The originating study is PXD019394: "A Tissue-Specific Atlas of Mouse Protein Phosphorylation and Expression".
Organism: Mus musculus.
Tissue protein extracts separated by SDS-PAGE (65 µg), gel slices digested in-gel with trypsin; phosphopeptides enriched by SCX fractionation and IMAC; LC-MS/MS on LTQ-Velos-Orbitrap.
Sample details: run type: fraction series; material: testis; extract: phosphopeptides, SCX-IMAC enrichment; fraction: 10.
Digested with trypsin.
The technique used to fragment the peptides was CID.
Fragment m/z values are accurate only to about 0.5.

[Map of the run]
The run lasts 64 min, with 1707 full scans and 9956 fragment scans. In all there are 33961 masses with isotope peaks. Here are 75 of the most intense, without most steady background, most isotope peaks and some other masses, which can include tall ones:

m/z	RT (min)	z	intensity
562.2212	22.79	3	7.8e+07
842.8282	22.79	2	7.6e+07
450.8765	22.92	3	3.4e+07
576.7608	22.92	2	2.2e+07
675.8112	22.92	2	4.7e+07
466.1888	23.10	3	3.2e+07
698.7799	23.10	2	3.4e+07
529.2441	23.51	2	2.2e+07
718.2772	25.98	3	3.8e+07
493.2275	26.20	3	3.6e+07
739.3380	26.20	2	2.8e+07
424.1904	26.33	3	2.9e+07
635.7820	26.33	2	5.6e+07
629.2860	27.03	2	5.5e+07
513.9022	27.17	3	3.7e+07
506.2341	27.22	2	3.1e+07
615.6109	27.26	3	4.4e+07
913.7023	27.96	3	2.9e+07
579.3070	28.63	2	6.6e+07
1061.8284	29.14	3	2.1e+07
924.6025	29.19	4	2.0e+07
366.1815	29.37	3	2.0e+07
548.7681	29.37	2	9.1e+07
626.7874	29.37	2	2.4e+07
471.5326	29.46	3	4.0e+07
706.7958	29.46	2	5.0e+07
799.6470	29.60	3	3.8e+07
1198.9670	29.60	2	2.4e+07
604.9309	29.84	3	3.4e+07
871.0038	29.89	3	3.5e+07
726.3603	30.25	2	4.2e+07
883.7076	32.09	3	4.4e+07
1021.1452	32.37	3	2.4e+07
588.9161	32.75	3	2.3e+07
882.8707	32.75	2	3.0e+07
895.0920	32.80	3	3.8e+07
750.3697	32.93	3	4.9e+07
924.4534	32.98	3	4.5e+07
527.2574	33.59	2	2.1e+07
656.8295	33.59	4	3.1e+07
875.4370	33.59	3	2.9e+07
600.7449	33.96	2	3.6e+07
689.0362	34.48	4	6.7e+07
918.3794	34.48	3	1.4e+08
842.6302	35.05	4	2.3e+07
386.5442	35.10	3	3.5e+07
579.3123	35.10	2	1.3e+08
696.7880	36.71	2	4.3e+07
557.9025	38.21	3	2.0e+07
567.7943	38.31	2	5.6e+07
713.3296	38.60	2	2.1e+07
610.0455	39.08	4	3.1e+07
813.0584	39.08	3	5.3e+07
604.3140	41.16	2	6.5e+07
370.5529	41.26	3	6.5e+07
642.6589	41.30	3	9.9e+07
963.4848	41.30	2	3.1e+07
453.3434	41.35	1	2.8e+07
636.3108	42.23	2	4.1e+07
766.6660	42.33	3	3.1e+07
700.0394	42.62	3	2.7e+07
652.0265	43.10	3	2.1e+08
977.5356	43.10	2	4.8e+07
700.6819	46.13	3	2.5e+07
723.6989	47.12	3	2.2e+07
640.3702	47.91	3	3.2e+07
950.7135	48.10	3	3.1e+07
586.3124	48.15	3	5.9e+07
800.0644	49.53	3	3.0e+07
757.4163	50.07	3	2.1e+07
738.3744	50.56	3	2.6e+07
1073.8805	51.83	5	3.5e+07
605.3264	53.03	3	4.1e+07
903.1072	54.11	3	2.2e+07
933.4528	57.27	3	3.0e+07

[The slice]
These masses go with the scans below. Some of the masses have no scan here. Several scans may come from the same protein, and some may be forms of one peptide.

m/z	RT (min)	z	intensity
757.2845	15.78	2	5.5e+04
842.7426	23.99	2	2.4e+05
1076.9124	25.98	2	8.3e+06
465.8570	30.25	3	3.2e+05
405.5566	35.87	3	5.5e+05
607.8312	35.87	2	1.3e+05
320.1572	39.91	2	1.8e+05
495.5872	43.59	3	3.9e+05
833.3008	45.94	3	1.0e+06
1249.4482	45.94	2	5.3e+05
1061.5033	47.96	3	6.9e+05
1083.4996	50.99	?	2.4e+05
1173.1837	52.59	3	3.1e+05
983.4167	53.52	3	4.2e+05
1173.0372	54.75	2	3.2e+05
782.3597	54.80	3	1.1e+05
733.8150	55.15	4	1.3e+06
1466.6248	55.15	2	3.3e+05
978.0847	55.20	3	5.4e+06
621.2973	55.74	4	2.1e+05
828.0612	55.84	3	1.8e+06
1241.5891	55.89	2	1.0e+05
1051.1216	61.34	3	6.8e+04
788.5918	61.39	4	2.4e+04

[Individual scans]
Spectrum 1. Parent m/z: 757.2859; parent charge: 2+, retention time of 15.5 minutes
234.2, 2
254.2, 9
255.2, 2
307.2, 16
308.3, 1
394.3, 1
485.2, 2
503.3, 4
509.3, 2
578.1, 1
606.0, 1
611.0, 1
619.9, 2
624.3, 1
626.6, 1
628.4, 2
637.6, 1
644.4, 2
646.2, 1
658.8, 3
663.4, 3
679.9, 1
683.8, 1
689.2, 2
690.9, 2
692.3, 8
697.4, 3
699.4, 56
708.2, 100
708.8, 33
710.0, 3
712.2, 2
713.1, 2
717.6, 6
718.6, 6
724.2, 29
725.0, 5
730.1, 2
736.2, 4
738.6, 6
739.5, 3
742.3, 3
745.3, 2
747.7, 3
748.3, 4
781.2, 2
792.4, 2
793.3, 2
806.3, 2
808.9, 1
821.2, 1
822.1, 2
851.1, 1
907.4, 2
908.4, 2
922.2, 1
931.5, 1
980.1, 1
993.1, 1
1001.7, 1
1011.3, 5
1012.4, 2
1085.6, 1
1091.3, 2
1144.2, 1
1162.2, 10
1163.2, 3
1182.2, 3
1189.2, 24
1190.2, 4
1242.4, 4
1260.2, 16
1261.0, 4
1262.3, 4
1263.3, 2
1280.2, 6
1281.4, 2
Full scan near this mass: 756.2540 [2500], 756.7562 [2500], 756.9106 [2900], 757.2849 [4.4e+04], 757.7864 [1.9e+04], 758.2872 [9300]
Candidate: RPAS(ph)DDEC(cam)PGDSK
Match confidence: 99%
Lower-ranked matches: n/a
Marked peaks: 234.2 [y2+ +SK]; 503.3 [y5+ +PGD]; 792.4 [y7+ +EC(cam)]; 1189.2 [y10+ +S(ph)DD]; 1260.2 [y11+ +A]; 254.2 [b2+ +RP]; 1011.3 [b8+]; 1280.2 [b11+ +PGD]; 1162.2 [y11-H3PO4+]; 1242.4 [y11-H2O+]; 307.2 [b3-H2O+]; 509.3 [b5-H3PO4+]; 1182.2 [b11-H3PO4+]; 1262.3 [b11-H2O+]; 708.2 [precursor-H3PO4++]; 748.3 [precursor-H2O++]; 1012.4 [b8+ iso1]; 1163.2 [y11-H3PO4+ iso1]; 1190.2 [y10+ iso1]; 1261.0 [y11+ iso1]; 1281.4 [b11+ iso1]

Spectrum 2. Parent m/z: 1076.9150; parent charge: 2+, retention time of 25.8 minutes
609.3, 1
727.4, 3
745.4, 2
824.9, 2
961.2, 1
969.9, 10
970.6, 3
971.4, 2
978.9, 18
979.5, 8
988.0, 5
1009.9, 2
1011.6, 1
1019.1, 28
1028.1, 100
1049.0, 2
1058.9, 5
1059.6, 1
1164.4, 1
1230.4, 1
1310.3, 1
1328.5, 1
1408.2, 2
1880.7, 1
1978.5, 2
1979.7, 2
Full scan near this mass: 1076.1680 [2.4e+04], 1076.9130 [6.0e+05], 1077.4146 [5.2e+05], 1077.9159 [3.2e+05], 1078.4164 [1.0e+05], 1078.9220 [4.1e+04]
Candidate: AS(ph)VRGSS(ph)EDDEDTRTPDR
Match confidence: 15%
Lower-ranked matches: AS(ph)VRGS(ph)SEDDEDTRTPDR 15%; ASVRGS(ph)S(ph)EDDEDTRTPDR 10%; AS(ph)VRGSSEDDEDTRT(ph)PDR 5%; none of these 55%
Same sequence; the site is what is uncertain.
Marked peaks (top candidate): 745.4 [y6+]; 1408.2 [b12+]; 1978.5 [b17+]; 727.4 [y6-H2O+]; 1310.3 [b12-H3PO4+]; 1880.7 [b17-H3PO4+]; 1028.1 [precursor-H3PO4++]

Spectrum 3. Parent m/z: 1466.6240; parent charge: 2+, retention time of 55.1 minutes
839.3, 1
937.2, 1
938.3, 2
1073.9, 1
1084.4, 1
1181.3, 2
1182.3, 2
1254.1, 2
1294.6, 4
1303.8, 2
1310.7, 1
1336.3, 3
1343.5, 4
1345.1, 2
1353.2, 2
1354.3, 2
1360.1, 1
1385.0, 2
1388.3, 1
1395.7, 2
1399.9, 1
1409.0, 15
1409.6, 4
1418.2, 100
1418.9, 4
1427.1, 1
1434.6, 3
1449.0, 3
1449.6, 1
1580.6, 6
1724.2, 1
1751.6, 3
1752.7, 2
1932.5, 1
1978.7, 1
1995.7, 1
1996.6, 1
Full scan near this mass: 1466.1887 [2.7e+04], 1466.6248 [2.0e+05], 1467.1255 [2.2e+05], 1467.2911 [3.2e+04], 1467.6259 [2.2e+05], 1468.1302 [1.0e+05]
Candidate: RGS(ph)MFYDEDGDLAHEFYEETIVTK
Match confidence: 80%
Lower-ranked matches: RGSMFY(ph)DEDGDLAHEFYEETIVTK 10%
Same sequence; the site is what is uncertain.
Marked peaks (top candidate): 1751.6 [y15+]; 1181.3 [b9+]; 1353.2 [b11+ +GD]; 839.3 [b7-H3PO4+]; 1336.3 [b11-NH3+]; 1182.3 [b9+ iso1]; 1354.3 [b11+ iso1]; 1752.7 [y15+ iso1]

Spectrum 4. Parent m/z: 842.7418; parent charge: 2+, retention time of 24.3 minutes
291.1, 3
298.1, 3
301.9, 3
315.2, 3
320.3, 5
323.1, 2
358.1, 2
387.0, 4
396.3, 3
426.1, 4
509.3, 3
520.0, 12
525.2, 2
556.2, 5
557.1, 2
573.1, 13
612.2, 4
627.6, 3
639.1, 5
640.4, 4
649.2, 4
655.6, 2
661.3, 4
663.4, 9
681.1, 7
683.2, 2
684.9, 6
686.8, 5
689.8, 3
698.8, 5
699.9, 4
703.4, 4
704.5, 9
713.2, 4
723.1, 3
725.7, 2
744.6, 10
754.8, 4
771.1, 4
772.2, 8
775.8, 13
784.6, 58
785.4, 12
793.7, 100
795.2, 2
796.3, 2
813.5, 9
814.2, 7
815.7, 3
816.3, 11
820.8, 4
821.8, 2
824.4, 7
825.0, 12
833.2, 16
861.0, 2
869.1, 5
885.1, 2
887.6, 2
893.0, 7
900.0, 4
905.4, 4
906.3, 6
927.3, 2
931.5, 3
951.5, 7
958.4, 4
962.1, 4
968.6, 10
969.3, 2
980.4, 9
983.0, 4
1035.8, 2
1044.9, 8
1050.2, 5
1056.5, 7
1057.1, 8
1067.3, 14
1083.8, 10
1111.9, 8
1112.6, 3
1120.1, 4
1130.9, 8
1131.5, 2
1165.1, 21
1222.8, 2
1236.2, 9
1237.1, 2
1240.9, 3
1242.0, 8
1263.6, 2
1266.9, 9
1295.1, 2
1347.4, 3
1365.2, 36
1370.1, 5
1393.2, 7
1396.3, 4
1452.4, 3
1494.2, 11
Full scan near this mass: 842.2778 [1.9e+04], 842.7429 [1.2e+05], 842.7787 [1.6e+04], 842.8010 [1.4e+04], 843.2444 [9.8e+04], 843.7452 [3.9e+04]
Candidate: NAEEES(ph)ES(ph)EAEEGD
Match confidence: 99%
Lower-ranked matches: n/a
Marked peaks: 520.0 [y5+]; 649.2 [y6+ +E]; 816.3 [y7+ +S(ph)]; 1370.1 [y11+]; 573.1 [b5+]; 869.1 [b7+ +S(ph)E]; 1165.1 [b9+ +S(ph)E]; 1236.2 [b10+ +A]; 1365.2 [b11+ +E]; 1494.2 [b12+ +E]; 301.9 [y3-H2O+]; 426.1 [b4-H2O+]; 723.1 [b6-NH3+]; 771.1 [b7-H3PO4+]; 1067.3 [b9-H3PO4+]; 1396.3 [b12-H3PO4+]; 793.7 [precursor-H3PO4++]; 1237.1 [b10+ iso1]

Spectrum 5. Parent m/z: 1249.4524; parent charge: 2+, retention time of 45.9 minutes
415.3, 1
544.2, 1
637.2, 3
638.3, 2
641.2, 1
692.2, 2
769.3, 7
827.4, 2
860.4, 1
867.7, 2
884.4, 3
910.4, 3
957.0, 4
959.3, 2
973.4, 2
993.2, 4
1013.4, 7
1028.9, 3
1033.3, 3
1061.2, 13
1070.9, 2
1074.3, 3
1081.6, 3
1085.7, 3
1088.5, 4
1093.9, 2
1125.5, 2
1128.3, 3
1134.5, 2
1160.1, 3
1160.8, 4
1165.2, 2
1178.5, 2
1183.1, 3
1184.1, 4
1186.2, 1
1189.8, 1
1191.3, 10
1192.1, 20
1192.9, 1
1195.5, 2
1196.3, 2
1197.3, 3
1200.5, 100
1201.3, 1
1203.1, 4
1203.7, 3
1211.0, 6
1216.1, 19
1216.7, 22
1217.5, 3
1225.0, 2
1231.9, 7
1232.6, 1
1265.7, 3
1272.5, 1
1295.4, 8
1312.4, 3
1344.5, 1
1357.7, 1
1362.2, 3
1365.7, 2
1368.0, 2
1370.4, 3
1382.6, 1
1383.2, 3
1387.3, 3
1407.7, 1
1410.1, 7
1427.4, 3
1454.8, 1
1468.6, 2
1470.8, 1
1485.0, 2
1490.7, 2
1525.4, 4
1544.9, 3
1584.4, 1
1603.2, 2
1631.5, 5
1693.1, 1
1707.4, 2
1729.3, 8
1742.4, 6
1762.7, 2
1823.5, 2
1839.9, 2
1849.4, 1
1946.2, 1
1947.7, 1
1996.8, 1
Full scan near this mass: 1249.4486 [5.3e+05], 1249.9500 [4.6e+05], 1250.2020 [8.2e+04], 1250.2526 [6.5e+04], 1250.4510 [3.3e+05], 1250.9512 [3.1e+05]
Candidate: NNWKDWEDDS(ph)DEDMSNFDR
Match confidence: 99%
Lower-ranked matches: n/a
Marked peaks: 769.3 [y6+]; 884.4 [y7+ +D]; 1013.4 [y8+ +E]; 1128.3 [y9+ +D]; 1295.4 [y10+ +S(ph)]; 1525.4 [y12+ +DD]; 1192.1 [y18++]; 1088.5 [b8+]; 1370.4 [b10+ +DS(ph)]; 1729.3 [b13+ +DED]; 1197.3 [y10-H3PO4+]; 1312.4 [y11-H3PO4+]; 1427.4 [y12-H3PO4+]; 1742.4 [y14-H3PO4+]; 1272.5 [b10-H3PO4+]; 1387.3 [b11-H3PO4+]; 1631.5 [b13-H3PO4+]; 1762.7 [b14-H3PO4+]; 1200.5 [precursor-H3PO4++]

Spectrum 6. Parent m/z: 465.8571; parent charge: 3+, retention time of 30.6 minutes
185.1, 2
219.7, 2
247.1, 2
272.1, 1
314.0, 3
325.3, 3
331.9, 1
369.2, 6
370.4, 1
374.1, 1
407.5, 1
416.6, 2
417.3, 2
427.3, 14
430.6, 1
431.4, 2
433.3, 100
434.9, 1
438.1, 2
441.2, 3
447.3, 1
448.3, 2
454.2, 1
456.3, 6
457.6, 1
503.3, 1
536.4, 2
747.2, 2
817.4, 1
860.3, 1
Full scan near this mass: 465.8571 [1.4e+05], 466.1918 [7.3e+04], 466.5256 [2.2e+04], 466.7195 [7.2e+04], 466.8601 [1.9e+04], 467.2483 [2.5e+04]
Candidate: YEHDSDLS(ph)PPR
Match confidence: 99%
Lower-ranked matches: n/a
Marked peaks: 369.2 [y3+ +PPR]; 185.1 [y3++]; 536.4 [y4+ +S(ph)]; 325.3 [y5++ +L]; 219.7 [y4-H3PO4++]; 417.3 [y7-H2O++]; 433.3 [precursor-H3PO4+++]; 370.4 [y3+ iso1]

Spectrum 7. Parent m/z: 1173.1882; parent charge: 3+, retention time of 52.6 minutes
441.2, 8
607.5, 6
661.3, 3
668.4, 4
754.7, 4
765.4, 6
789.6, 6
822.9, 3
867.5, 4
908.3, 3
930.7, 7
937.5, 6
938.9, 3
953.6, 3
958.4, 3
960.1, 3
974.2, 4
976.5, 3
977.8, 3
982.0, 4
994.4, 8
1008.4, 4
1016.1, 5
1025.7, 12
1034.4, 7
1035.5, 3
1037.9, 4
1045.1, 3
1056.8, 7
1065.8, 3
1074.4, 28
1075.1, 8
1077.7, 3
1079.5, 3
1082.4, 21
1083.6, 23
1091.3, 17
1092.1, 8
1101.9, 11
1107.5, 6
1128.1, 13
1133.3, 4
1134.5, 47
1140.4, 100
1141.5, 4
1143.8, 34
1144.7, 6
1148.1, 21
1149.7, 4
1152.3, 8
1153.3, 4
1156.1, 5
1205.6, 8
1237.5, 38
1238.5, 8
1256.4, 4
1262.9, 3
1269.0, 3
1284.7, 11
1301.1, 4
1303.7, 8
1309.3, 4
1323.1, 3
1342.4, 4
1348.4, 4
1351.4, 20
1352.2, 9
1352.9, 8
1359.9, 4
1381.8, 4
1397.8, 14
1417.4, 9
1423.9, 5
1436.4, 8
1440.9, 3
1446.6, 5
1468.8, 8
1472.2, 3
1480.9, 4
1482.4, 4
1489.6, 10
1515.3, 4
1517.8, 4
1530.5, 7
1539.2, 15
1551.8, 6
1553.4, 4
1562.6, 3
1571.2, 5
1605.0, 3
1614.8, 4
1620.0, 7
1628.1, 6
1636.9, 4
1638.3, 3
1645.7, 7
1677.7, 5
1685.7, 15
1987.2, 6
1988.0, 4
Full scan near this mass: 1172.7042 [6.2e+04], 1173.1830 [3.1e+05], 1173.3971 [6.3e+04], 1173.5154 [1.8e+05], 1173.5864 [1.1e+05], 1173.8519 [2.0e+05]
Candidate: RLHSLS(ph)IS(ph)SDTTADSFSSLNPEEQEALYMK selected as M+1
Match confidence: 20%
Lower-ranked matches: RLHS(ph)LSIS(ph)SDTTADSFSSLNPEEQEALYMK selected as M+1 20%; RLHSLS(ph)ISS(ph)DTTADSFSSLNPEEQEALYMK selected as M+1 15%; RLHS(ph)LSISS(ph)DTTADSFSSLNPEEQEALYMK selected as M+1 15%; none of these 30%
Same sequence; the site is what is uncertain.
Marked peaks (top candidate): 441.2 [y3+ +YMK]; 1237.5 [y10+]; 1351.4 [y11+ +N]; 1551.8 [y13+ +SL]; 1256.4 [b10+]; 1083.6 [b19++]; 1685.7 [b29++]; 1323.1 [y24-H3PO4++]; 977.8 [b18-H3PO4++]; 1034.4 [b19-H3PO4++]; 1091.3 [b20-H3PO4++]; 1269.0 [b23-H3PO4++]; 1397.8 [b25-H3PO4++]; 1489.6 [b27-H3PO4++]; 1571.2 [b28-H3PO4++]; 1636.9 [b29-H3PO4++]; 1238.5 [y10+ iso1]; 1352.2 [y11+ iso1]

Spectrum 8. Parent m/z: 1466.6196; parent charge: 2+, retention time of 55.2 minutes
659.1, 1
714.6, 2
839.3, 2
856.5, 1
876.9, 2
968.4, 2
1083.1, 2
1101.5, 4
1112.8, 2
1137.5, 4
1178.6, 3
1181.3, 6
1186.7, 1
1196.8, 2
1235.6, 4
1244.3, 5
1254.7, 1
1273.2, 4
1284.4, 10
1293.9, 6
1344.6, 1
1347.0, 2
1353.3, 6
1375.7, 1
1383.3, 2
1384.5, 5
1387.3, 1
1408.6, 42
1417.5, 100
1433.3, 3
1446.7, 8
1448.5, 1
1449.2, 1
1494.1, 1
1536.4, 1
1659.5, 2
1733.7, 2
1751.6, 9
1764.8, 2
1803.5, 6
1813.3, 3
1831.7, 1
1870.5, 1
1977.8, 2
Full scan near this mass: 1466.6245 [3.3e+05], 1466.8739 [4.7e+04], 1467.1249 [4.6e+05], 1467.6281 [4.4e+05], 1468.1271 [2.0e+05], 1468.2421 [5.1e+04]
Candidate: RGS(ph)MFYDEDGDLAHEFYEETIVTK
Match confidence: 85%
Lower-ranked matches: none of these 15%
Marked peaks: 1751.6 [y15+]; 1181.3 [b9+]; 1353.3 [b11+ +GD]; 1803.5 [b15+]; 1733.7 [y15-H2O+]; 839.3 [b7-H3PO4+]; 968.4 [b8-H3PO4+]; 1083.1 [b9-H3PO4+]; 1244.3 [b21-H3PO4++]; 1284.4 [b21-H2O++]; 1293.9 [b22-H3PO4++]; 1417.5 [precursor-H3PO4++]

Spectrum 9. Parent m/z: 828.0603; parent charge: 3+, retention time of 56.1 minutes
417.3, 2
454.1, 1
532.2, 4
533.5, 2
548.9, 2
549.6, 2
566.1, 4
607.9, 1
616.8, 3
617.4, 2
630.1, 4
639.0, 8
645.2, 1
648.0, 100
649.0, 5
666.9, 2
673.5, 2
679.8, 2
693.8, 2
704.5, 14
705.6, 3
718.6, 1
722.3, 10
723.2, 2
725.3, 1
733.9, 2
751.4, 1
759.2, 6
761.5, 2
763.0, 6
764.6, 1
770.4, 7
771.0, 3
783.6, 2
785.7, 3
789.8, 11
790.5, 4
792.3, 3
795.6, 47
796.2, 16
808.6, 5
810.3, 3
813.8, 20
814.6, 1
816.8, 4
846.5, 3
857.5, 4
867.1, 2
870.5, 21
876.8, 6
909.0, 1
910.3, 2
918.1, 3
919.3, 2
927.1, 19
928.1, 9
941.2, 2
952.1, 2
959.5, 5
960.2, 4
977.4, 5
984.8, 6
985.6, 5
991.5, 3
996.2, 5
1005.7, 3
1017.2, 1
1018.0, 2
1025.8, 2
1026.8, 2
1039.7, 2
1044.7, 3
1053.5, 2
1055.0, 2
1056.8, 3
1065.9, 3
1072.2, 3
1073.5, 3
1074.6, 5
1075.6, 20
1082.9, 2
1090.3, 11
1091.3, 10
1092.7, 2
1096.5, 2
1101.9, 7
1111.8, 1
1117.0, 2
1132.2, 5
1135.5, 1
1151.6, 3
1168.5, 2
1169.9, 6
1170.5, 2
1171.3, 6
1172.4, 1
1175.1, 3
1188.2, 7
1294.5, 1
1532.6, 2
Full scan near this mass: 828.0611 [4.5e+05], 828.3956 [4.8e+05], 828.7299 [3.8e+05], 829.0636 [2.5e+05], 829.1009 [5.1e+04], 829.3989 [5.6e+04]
Candidate: GYLT(ph)DLNSMIPTHGGDINDIKK
Match confidence: 99%
Lower-ranked matches: n/a
Marked peaks: 959.5 [y9+]; 648.0 [y12++ +PTH]; 704.5 [y13++ +I]; 813.8 [y15++ +SM]; 870.5 [y16++ +N]; 927.1 [y17++ +L]; 630.1 [b5+]; 857.5 [b7+ +LN]; 876.8 [b16++]; 1168.5 [b21++]; 639.0 [y12-H2O++]; 722.3 [y20-H3PO4+++]; 532.2 [b5-H3PO4+]; 759.2 [b7-H3PO4+]; 977.4 [b9-H3PO4+]; 1090.3 [b10-H3PO4+]; 1170.5 [b10-H2O+]; 795.6 [precursor-H3PO4+++]

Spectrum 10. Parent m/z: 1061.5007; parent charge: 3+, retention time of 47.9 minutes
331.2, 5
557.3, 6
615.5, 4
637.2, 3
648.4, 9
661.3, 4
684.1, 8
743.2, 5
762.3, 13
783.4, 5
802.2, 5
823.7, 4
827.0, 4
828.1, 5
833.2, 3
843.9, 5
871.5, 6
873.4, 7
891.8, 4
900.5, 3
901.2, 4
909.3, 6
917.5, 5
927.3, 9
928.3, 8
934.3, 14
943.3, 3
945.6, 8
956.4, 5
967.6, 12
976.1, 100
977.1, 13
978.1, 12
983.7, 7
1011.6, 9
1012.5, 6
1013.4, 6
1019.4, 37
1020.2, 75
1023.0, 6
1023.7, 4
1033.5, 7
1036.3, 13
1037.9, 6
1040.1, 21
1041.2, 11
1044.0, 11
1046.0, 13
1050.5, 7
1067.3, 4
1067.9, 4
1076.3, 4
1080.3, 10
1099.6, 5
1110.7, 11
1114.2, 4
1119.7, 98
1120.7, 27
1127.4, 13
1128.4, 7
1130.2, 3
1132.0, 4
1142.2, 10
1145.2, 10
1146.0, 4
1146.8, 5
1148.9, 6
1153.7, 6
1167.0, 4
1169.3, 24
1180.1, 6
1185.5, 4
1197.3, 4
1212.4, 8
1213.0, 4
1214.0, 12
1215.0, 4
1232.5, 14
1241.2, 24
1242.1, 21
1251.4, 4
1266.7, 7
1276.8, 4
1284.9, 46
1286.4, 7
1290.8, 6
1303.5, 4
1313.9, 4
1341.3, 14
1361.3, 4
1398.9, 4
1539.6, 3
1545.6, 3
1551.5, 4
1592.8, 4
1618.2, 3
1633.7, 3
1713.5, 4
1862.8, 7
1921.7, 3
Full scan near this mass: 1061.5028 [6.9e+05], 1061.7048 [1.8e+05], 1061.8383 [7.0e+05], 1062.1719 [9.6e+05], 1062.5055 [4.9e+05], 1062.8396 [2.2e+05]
Candidate: GSDELLSGSVLSSPNSNMSGMVVTANGNDSKK
Match confidence: 99%
Lower-ranked matches: n/a
Marked peaks: 648.4 [y6+]; 762.3 [y7+ +N]; 833.2 [y8+ +A]; 934.3 [y9+ +T]; 1033.5 [y10+ +V]; 827.0 [y16++]; 976.1 [y19++ +PNS]; 1019.4 [y20++ +S]; 1119.7 [y22++ +LS]; 1169.3 [y23++ +V]; 1212.4 [y24++ +S]; 1241.2 [y25++ +G]; 1284.9 [y26++ +S]; 1341.3 [y27++ +L]; 1232.5 [b13+]; 1862.8 [b19+]; 1303.5 [y13-NH3+]; 1127.4 [b12-H2O+]; 927.3 [y18++ or b10-H2O+]; 1128.4 [b12-H2O+ iso1]

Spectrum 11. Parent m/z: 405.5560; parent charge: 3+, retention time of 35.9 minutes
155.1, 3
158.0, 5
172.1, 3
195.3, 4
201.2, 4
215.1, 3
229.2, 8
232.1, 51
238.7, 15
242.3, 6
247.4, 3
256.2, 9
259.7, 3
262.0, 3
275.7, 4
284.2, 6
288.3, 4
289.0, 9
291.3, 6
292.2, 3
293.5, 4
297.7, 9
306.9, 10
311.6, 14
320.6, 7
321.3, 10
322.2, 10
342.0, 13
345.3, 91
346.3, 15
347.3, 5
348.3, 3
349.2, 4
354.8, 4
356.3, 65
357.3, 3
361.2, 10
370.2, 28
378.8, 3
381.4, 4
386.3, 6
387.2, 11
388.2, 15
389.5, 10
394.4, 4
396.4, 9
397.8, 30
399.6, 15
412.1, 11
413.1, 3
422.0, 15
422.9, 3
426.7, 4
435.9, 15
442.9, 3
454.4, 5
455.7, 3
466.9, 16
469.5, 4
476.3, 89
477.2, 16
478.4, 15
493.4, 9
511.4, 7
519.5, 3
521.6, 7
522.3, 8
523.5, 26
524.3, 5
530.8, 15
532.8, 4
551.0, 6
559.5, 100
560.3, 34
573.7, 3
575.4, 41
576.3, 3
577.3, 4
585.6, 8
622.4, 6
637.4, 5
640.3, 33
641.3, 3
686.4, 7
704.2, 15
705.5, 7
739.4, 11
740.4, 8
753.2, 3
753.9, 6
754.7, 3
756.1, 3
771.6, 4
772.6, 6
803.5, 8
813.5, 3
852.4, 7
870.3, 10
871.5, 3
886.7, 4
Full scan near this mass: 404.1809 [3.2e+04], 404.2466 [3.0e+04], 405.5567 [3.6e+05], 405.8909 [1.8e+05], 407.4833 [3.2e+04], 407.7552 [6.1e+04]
Candidate: PGEKVEVMLGR
Match confidence: 99%
Lower-ranked matches: n/a
Marked peaks: 232.1 [y2+ +GR]; 345.3 [y3+ +L]; 476.3 [y4+ +M]; 238.7 [y4++]; 575.4 [y5+ +V]; 704.2 [y6+ +E]; 803.5 [y7+ +V]; 530.8 [y9++ +EK]; 559.5 [y10++ +G]; 155.1 [b2+ +PG]; 284.2 [b3+ +E]; 412.1 [b4+ +K]; 511.4 [b5+ +V]; 640.3 [b6+ +E]; 739.4 [b7+ +V]; 370.2 [b7++]; 870.3 [b8+ +M]; 435.9 [b8++]; 361.2 [b7-H2O++]; 256.2 [b5++ or a3+]; 311.6 [b6-H2O++ or y8+++]; 399.6 [precursor-H2O+++]; 413.1 [b4+ iso1]; 477.2 [y4+ iso1]; 576.3 [y5+ iso1]; 641.3 [b6+ iso1]; 871.5 [b8+ iso1]

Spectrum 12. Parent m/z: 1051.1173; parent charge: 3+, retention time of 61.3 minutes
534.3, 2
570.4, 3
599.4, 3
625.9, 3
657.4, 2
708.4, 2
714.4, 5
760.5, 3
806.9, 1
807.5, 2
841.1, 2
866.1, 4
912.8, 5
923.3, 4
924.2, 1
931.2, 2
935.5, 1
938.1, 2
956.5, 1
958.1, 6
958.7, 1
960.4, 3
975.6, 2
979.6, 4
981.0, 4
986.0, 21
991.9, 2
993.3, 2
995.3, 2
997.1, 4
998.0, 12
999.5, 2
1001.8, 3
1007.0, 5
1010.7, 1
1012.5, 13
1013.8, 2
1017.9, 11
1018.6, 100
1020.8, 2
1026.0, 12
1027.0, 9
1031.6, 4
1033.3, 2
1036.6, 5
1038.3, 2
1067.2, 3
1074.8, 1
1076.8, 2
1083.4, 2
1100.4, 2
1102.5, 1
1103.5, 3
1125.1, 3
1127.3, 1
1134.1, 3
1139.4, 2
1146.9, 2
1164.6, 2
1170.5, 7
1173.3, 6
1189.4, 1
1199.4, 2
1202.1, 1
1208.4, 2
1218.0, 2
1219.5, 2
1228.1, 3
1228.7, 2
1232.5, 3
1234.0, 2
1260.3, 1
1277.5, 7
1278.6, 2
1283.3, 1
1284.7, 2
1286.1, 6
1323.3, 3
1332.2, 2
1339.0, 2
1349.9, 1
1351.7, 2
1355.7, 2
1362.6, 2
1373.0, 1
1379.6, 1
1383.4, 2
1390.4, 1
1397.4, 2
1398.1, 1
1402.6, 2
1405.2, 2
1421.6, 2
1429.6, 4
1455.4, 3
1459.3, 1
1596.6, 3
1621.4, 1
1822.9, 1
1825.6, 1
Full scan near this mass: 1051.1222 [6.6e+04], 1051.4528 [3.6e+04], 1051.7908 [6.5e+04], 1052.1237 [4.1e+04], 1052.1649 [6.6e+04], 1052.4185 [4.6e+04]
Candidate: LKLEDDS(ph)EES(ph)DAEFDEGFKVPGFLFK
Match confidence: 99%
Lower-ranked matches: n/a
Marked peaks: 708.4 [y6+]; 807.5 [y7+ +V]; 866.1 [y15++]; 599.4 [b5+]; 714.4 [b6+ +D]; 1429.6 [b24++]; 1170.5 [y20-H3PO4++]; 1228.1 [y21-H3PO4++]; 1208.4 [b10-H3PO4+]; 986.0 [b17-H3PO4++]; 998.0 [b16-H2O++ or y17-H2O++]; 1018.6 [precursor-H3PO4+++]

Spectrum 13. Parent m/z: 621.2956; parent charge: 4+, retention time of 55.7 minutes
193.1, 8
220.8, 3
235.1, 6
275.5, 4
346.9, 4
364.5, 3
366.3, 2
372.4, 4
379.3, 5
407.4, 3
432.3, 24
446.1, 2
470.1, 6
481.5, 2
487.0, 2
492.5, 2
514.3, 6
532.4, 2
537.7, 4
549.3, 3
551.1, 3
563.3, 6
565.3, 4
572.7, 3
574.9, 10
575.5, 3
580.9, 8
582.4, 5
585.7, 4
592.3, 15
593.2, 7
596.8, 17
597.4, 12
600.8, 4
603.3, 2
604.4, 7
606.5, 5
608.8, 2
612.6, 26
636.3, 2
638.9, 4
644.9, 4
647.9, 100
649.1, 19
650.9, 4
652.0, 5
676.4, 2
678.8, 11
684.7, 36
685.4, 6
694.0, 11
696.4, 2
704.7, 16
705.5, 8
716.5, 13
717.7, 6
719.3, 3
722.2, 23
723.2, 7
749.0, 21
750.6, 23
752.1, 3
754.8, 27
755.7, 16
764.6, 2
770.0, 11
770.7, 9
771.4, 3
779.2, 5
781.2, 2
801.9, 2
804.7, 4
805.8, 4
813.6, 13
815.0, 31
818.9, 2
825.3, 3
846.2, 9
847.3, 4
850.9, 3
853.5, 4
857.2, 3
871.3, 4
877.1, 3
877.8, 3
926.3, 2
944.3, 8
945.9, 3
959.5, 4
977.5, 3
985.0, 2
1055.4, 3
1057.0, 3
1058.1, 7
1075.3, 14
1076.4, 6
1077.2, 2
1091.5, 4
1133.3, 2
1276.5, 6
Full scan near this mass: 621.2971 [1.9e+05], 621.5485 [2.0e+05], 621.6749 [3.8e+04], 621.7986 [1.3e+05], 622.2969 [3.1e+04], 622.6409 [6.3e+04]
Same neutral mass as scan 9, at another charge and at about the same time. Shared peaks include that scan's b7+, y9+, y12++, y13++ and y15++.
Candidate: GYLT(ph)DLNSMIPTHGGDINDIKK
Match confidence: 85%
Lower-ranked matches: GY(ph)LTDLNSMIPTHGGDINDIKK 10%
Same sequence; the site is what is uncertain.
Marked peaks (top candidate): 959.5 [y9+]; 647.9 [y12++ +PTH]; 432.3 [y12+++]; 704.7 [y13++ +I]; 770.0 [y14++ +M]; 813.6 [y15++ +S]; 580.9 [y16+++ +N]; 754.8 [y20+++]; 857.2 [b7+]; 944.3 [b8+ +S]; 694.0 [b12++]; 1055.4 [b20-H3PO4++]; 193.1 [a2+]; 684.7 [b12-H2O++ or y19-H3PO4+++]; 1075.3 [b9+ or y19++]; 596.8 [precursor-H3PO4++++]

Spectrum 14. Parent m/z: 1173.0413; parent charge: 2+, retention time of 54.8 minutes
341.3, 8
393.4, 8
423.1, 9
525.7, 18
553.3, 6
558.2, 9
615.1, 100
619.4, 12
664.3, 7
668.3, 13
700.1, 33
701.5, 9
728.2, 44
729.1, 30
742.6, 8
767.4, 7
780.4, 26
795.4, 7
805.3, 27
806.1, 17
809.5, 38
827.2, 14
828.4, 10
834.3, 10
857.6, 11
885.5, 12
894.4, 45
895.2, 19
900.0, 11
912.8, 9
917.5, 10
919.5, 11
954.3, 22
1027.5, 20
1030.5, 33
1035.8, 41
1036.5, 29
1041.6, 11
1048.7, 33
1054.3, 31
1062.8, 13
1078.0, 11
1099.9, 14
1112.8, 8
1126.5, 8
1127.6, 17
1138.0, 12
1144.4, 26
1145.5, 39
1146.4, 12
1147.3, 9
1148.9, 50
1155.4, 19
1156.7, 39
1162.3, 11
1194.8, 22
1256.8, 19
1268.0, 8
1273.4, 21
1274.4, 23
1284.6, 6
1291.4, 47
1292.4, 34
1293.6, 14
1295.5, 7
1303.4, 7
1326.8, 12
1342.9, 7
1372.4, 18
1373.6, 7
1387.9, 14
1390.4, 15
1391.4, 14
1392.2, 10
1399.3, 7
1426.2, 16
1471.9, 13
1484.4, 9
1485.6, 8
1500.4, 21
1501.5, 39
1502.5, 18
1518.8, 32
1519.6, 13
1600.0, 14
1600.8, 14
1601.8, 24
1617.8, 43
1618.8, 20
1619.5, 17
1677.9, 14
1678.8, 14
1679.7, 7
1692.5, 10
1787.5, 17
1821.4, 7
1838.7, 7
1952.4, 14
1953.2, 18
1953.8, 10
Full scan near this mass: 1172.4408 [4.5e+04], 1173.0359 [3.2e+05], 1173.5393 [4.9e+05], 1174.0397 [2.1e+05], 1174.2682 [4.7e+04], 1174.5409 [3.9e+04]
Candidate: (pyro)-QYPWGIVQVENENHC(cam)DFVK
Match confidence: 99%
Lower-ranked matches: n/a
Marked peaks: 393.4 [y3+ +FVK]; 668.3 [y5+ +C(cam)D]; 805.3 [y6+ +H]; 919.5 [y7+ +N]; 1048.7 [y8+ +E]; 1162.3 [y9+ +N]; 1291.4 [y10+ +E]; 1390.4 [y11+ +V]; 1518.8 [y12+ +Q]; 1617.8 [y13+ +V]; 809.5 [y13++]; 894.4 [y15++ +GI]; 1035.8 [y17++ +PW]; 558.2 [b4+]; 615.1 [b5+ +G]; 728.2 [b6+ +I]; 827.2 [b7+ +V]; 1054.3 [b9+ +QV]; 1144.4 [y9-H2O+]; 1273.4 [y10-H2O+]; 1274.4 [y10-NH3+]; 1036.5 [b9-H2O+]; 1292.4 [y10+ iso1]; 1391.4 [y11+ iso1]; 1519.6 [y12+ iso1]; 1618.8 [y13+ iso1]

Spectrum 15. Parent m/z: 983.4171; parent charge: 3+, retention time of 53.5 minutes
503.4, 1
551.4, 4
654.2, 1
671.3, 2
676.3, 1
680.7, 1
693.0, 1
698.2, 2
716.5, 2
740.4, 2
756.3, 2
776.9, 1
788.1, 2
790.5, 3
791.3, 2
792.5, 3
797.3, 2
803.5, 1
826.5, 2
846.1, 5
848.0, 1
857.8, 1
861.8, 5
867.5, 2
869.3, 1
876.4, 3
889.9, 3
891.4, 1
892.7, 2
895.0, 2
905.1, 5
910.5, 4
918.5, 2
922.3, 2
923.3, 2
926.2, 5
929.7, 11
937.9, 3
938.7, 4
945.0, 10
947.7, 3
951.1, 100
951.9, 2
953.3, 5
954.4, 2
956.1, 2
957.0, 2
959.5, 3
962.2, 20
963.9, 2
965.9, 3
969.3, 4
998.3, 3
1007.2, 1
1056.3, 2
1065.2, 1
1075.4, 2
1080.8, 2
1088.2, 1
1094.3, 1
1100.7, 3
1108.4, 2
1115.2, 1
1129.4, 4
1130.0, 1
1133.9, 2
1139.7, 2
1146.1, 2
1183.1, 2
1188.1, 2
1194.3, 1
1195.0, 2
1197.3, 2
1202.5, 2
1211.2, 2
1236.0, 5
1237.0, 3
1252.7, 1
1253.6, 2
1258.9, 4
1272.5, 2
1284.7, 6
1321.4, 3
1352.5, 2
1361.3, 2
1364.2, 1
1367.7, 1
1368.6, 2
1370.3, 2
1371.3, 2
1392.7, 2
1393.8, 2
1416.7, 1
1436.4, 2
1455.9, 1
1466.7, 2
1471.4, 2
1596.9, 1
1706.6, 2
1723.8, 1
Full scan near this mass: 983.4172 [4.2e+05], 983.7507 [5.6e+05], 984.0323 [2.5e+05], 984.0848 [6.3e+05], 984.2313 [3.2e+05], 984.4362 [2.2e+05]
Candidate: RGS(ph)M(ox)FYDEDGDLAHEFYEETIVTK
Match confidence: 98%
Lower-ranked matches: n/a
Marked peaks: 1466.7 [y12+]; 790.5 [y13++ +L]; 876.4 [y15++ +GD]; 1211.2 [y20++]; 1284.7 [y21++ +M(ox)]; 953.3 [b7+]; 846.1 [b14++]; 910.5 [b15++ +E]; 1080.8 [b18-H3PO4++]; 951.1 [precursor-H3PO4+++]; 954.4 [b7+ iso1]

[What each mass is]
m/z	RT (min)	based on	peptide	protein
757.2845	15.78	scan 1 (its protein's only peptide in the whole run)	RPAS(ph)DDEC(cam)PGDSK	Uhrf2 (rests on one peptide)
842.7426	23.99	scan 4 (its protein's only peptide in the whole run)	NAEEES(ph)ES(ph)EAEEGD	Bzw1 (rests on one peptide)
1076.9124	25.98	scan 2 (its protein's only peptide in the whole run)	AS(ph)VRGSS(ph)EDDEDTRTPDR (only a guess)	Lemd2, if the peptide is right (rests on one peptide)
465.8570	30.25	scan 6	YEHDSDLS(ph)PPR	Bud13
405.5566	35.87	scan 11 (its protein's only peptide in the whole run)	PGEKVEVMLGR	RIKEN cDNA 1700013H16 gene (Q9DAC5) (rests on one peptide)
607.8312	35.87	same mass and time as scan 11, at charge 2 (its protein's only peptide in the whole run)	PGEKVEVMLGR	RIKEN cDNA 1700013H16 gene (Q9DAC5) (rests on one peptide)
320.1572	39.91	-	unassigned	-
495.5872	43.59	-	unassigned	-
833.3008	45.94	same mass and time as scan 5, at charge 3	NNWKDWEDDS(ph)DEDMSNFDR	Ptges3
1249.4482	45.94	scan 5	NNWKDWEDDS(ph)DEDMSNFDR	Ptges3
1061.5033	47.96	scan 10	GSDELLSGSVLSSPNSNMSGMVVTANGNDSKK	Ptbp2
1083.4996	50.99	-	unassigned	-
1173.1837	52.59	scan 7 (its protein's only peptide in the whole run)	RLHSLS(ph)IS(ph)SDTTADSFSSLNPEEQEALYMK selected as M+1 (only a guess)	Osbpl7, if the peptide is right (rests on one peptide)
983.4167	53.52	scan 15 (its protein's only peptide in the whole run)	RGS(ph)M(ox)FYDEDGDLAHEFYEETIVTK	Tusc2 (rests on one peptide)
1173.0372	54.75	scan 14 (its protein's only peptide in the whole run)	(pyro)-QYPWGIVQVENENHC(cam)DFVK	Septin10 (rests on one peptide)
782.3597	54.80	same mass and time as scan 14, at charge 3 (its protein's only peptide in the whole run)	(pyro)-QYPWGIVQVENENHC(cam)DFVK	Septin10 (rests on one peptide)
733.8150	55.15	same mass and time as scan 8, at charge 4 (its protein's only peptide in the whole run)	RGS(ph)MFYDEDGDLAHEFYEETIVTK	Tusc2 (rests on one peptide)
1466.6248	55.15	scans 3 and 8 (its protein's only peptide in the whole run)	RGS(ph)MFYDEDGDLAHEFYEETIVTK	Tusc2 (rests on one peptide)
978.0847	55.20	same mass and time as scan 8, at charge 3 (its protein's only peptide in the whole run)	RGS(ph)MFYDEDGDLAHEFYEETIVTK	Tusc2 (rests on one peptide)
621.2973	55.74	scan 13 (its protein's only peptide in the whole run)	GYLT(ph)DLNSMIPTHGGDINDIKK (site uncertain)	Prpf6 (rests on one peptide)
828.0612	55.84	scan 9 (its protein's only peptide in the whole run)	GYLT(ph)DLNSMIPTHGGDINDIKK	Prpf6 (rests on one peptide)
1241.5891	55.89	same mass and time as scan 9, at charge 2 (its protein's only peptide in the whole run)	GYLT(ph)DLNSMIPTHGGDINDIKK	Prpf6 (rests on one peptide)
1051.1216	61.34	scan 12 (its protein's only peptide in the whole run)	LKLEDDS(ph)EES(ph)DAEFDEGFKVPGFLFK	Ercc6 (rests on one peptide)
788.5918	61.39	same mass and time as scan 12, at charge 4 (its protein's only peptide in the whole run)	LKLEDDS(ph)EES(ph)DAEFDEGFKVPGFLFK	Ercc6 (rests on one peptide)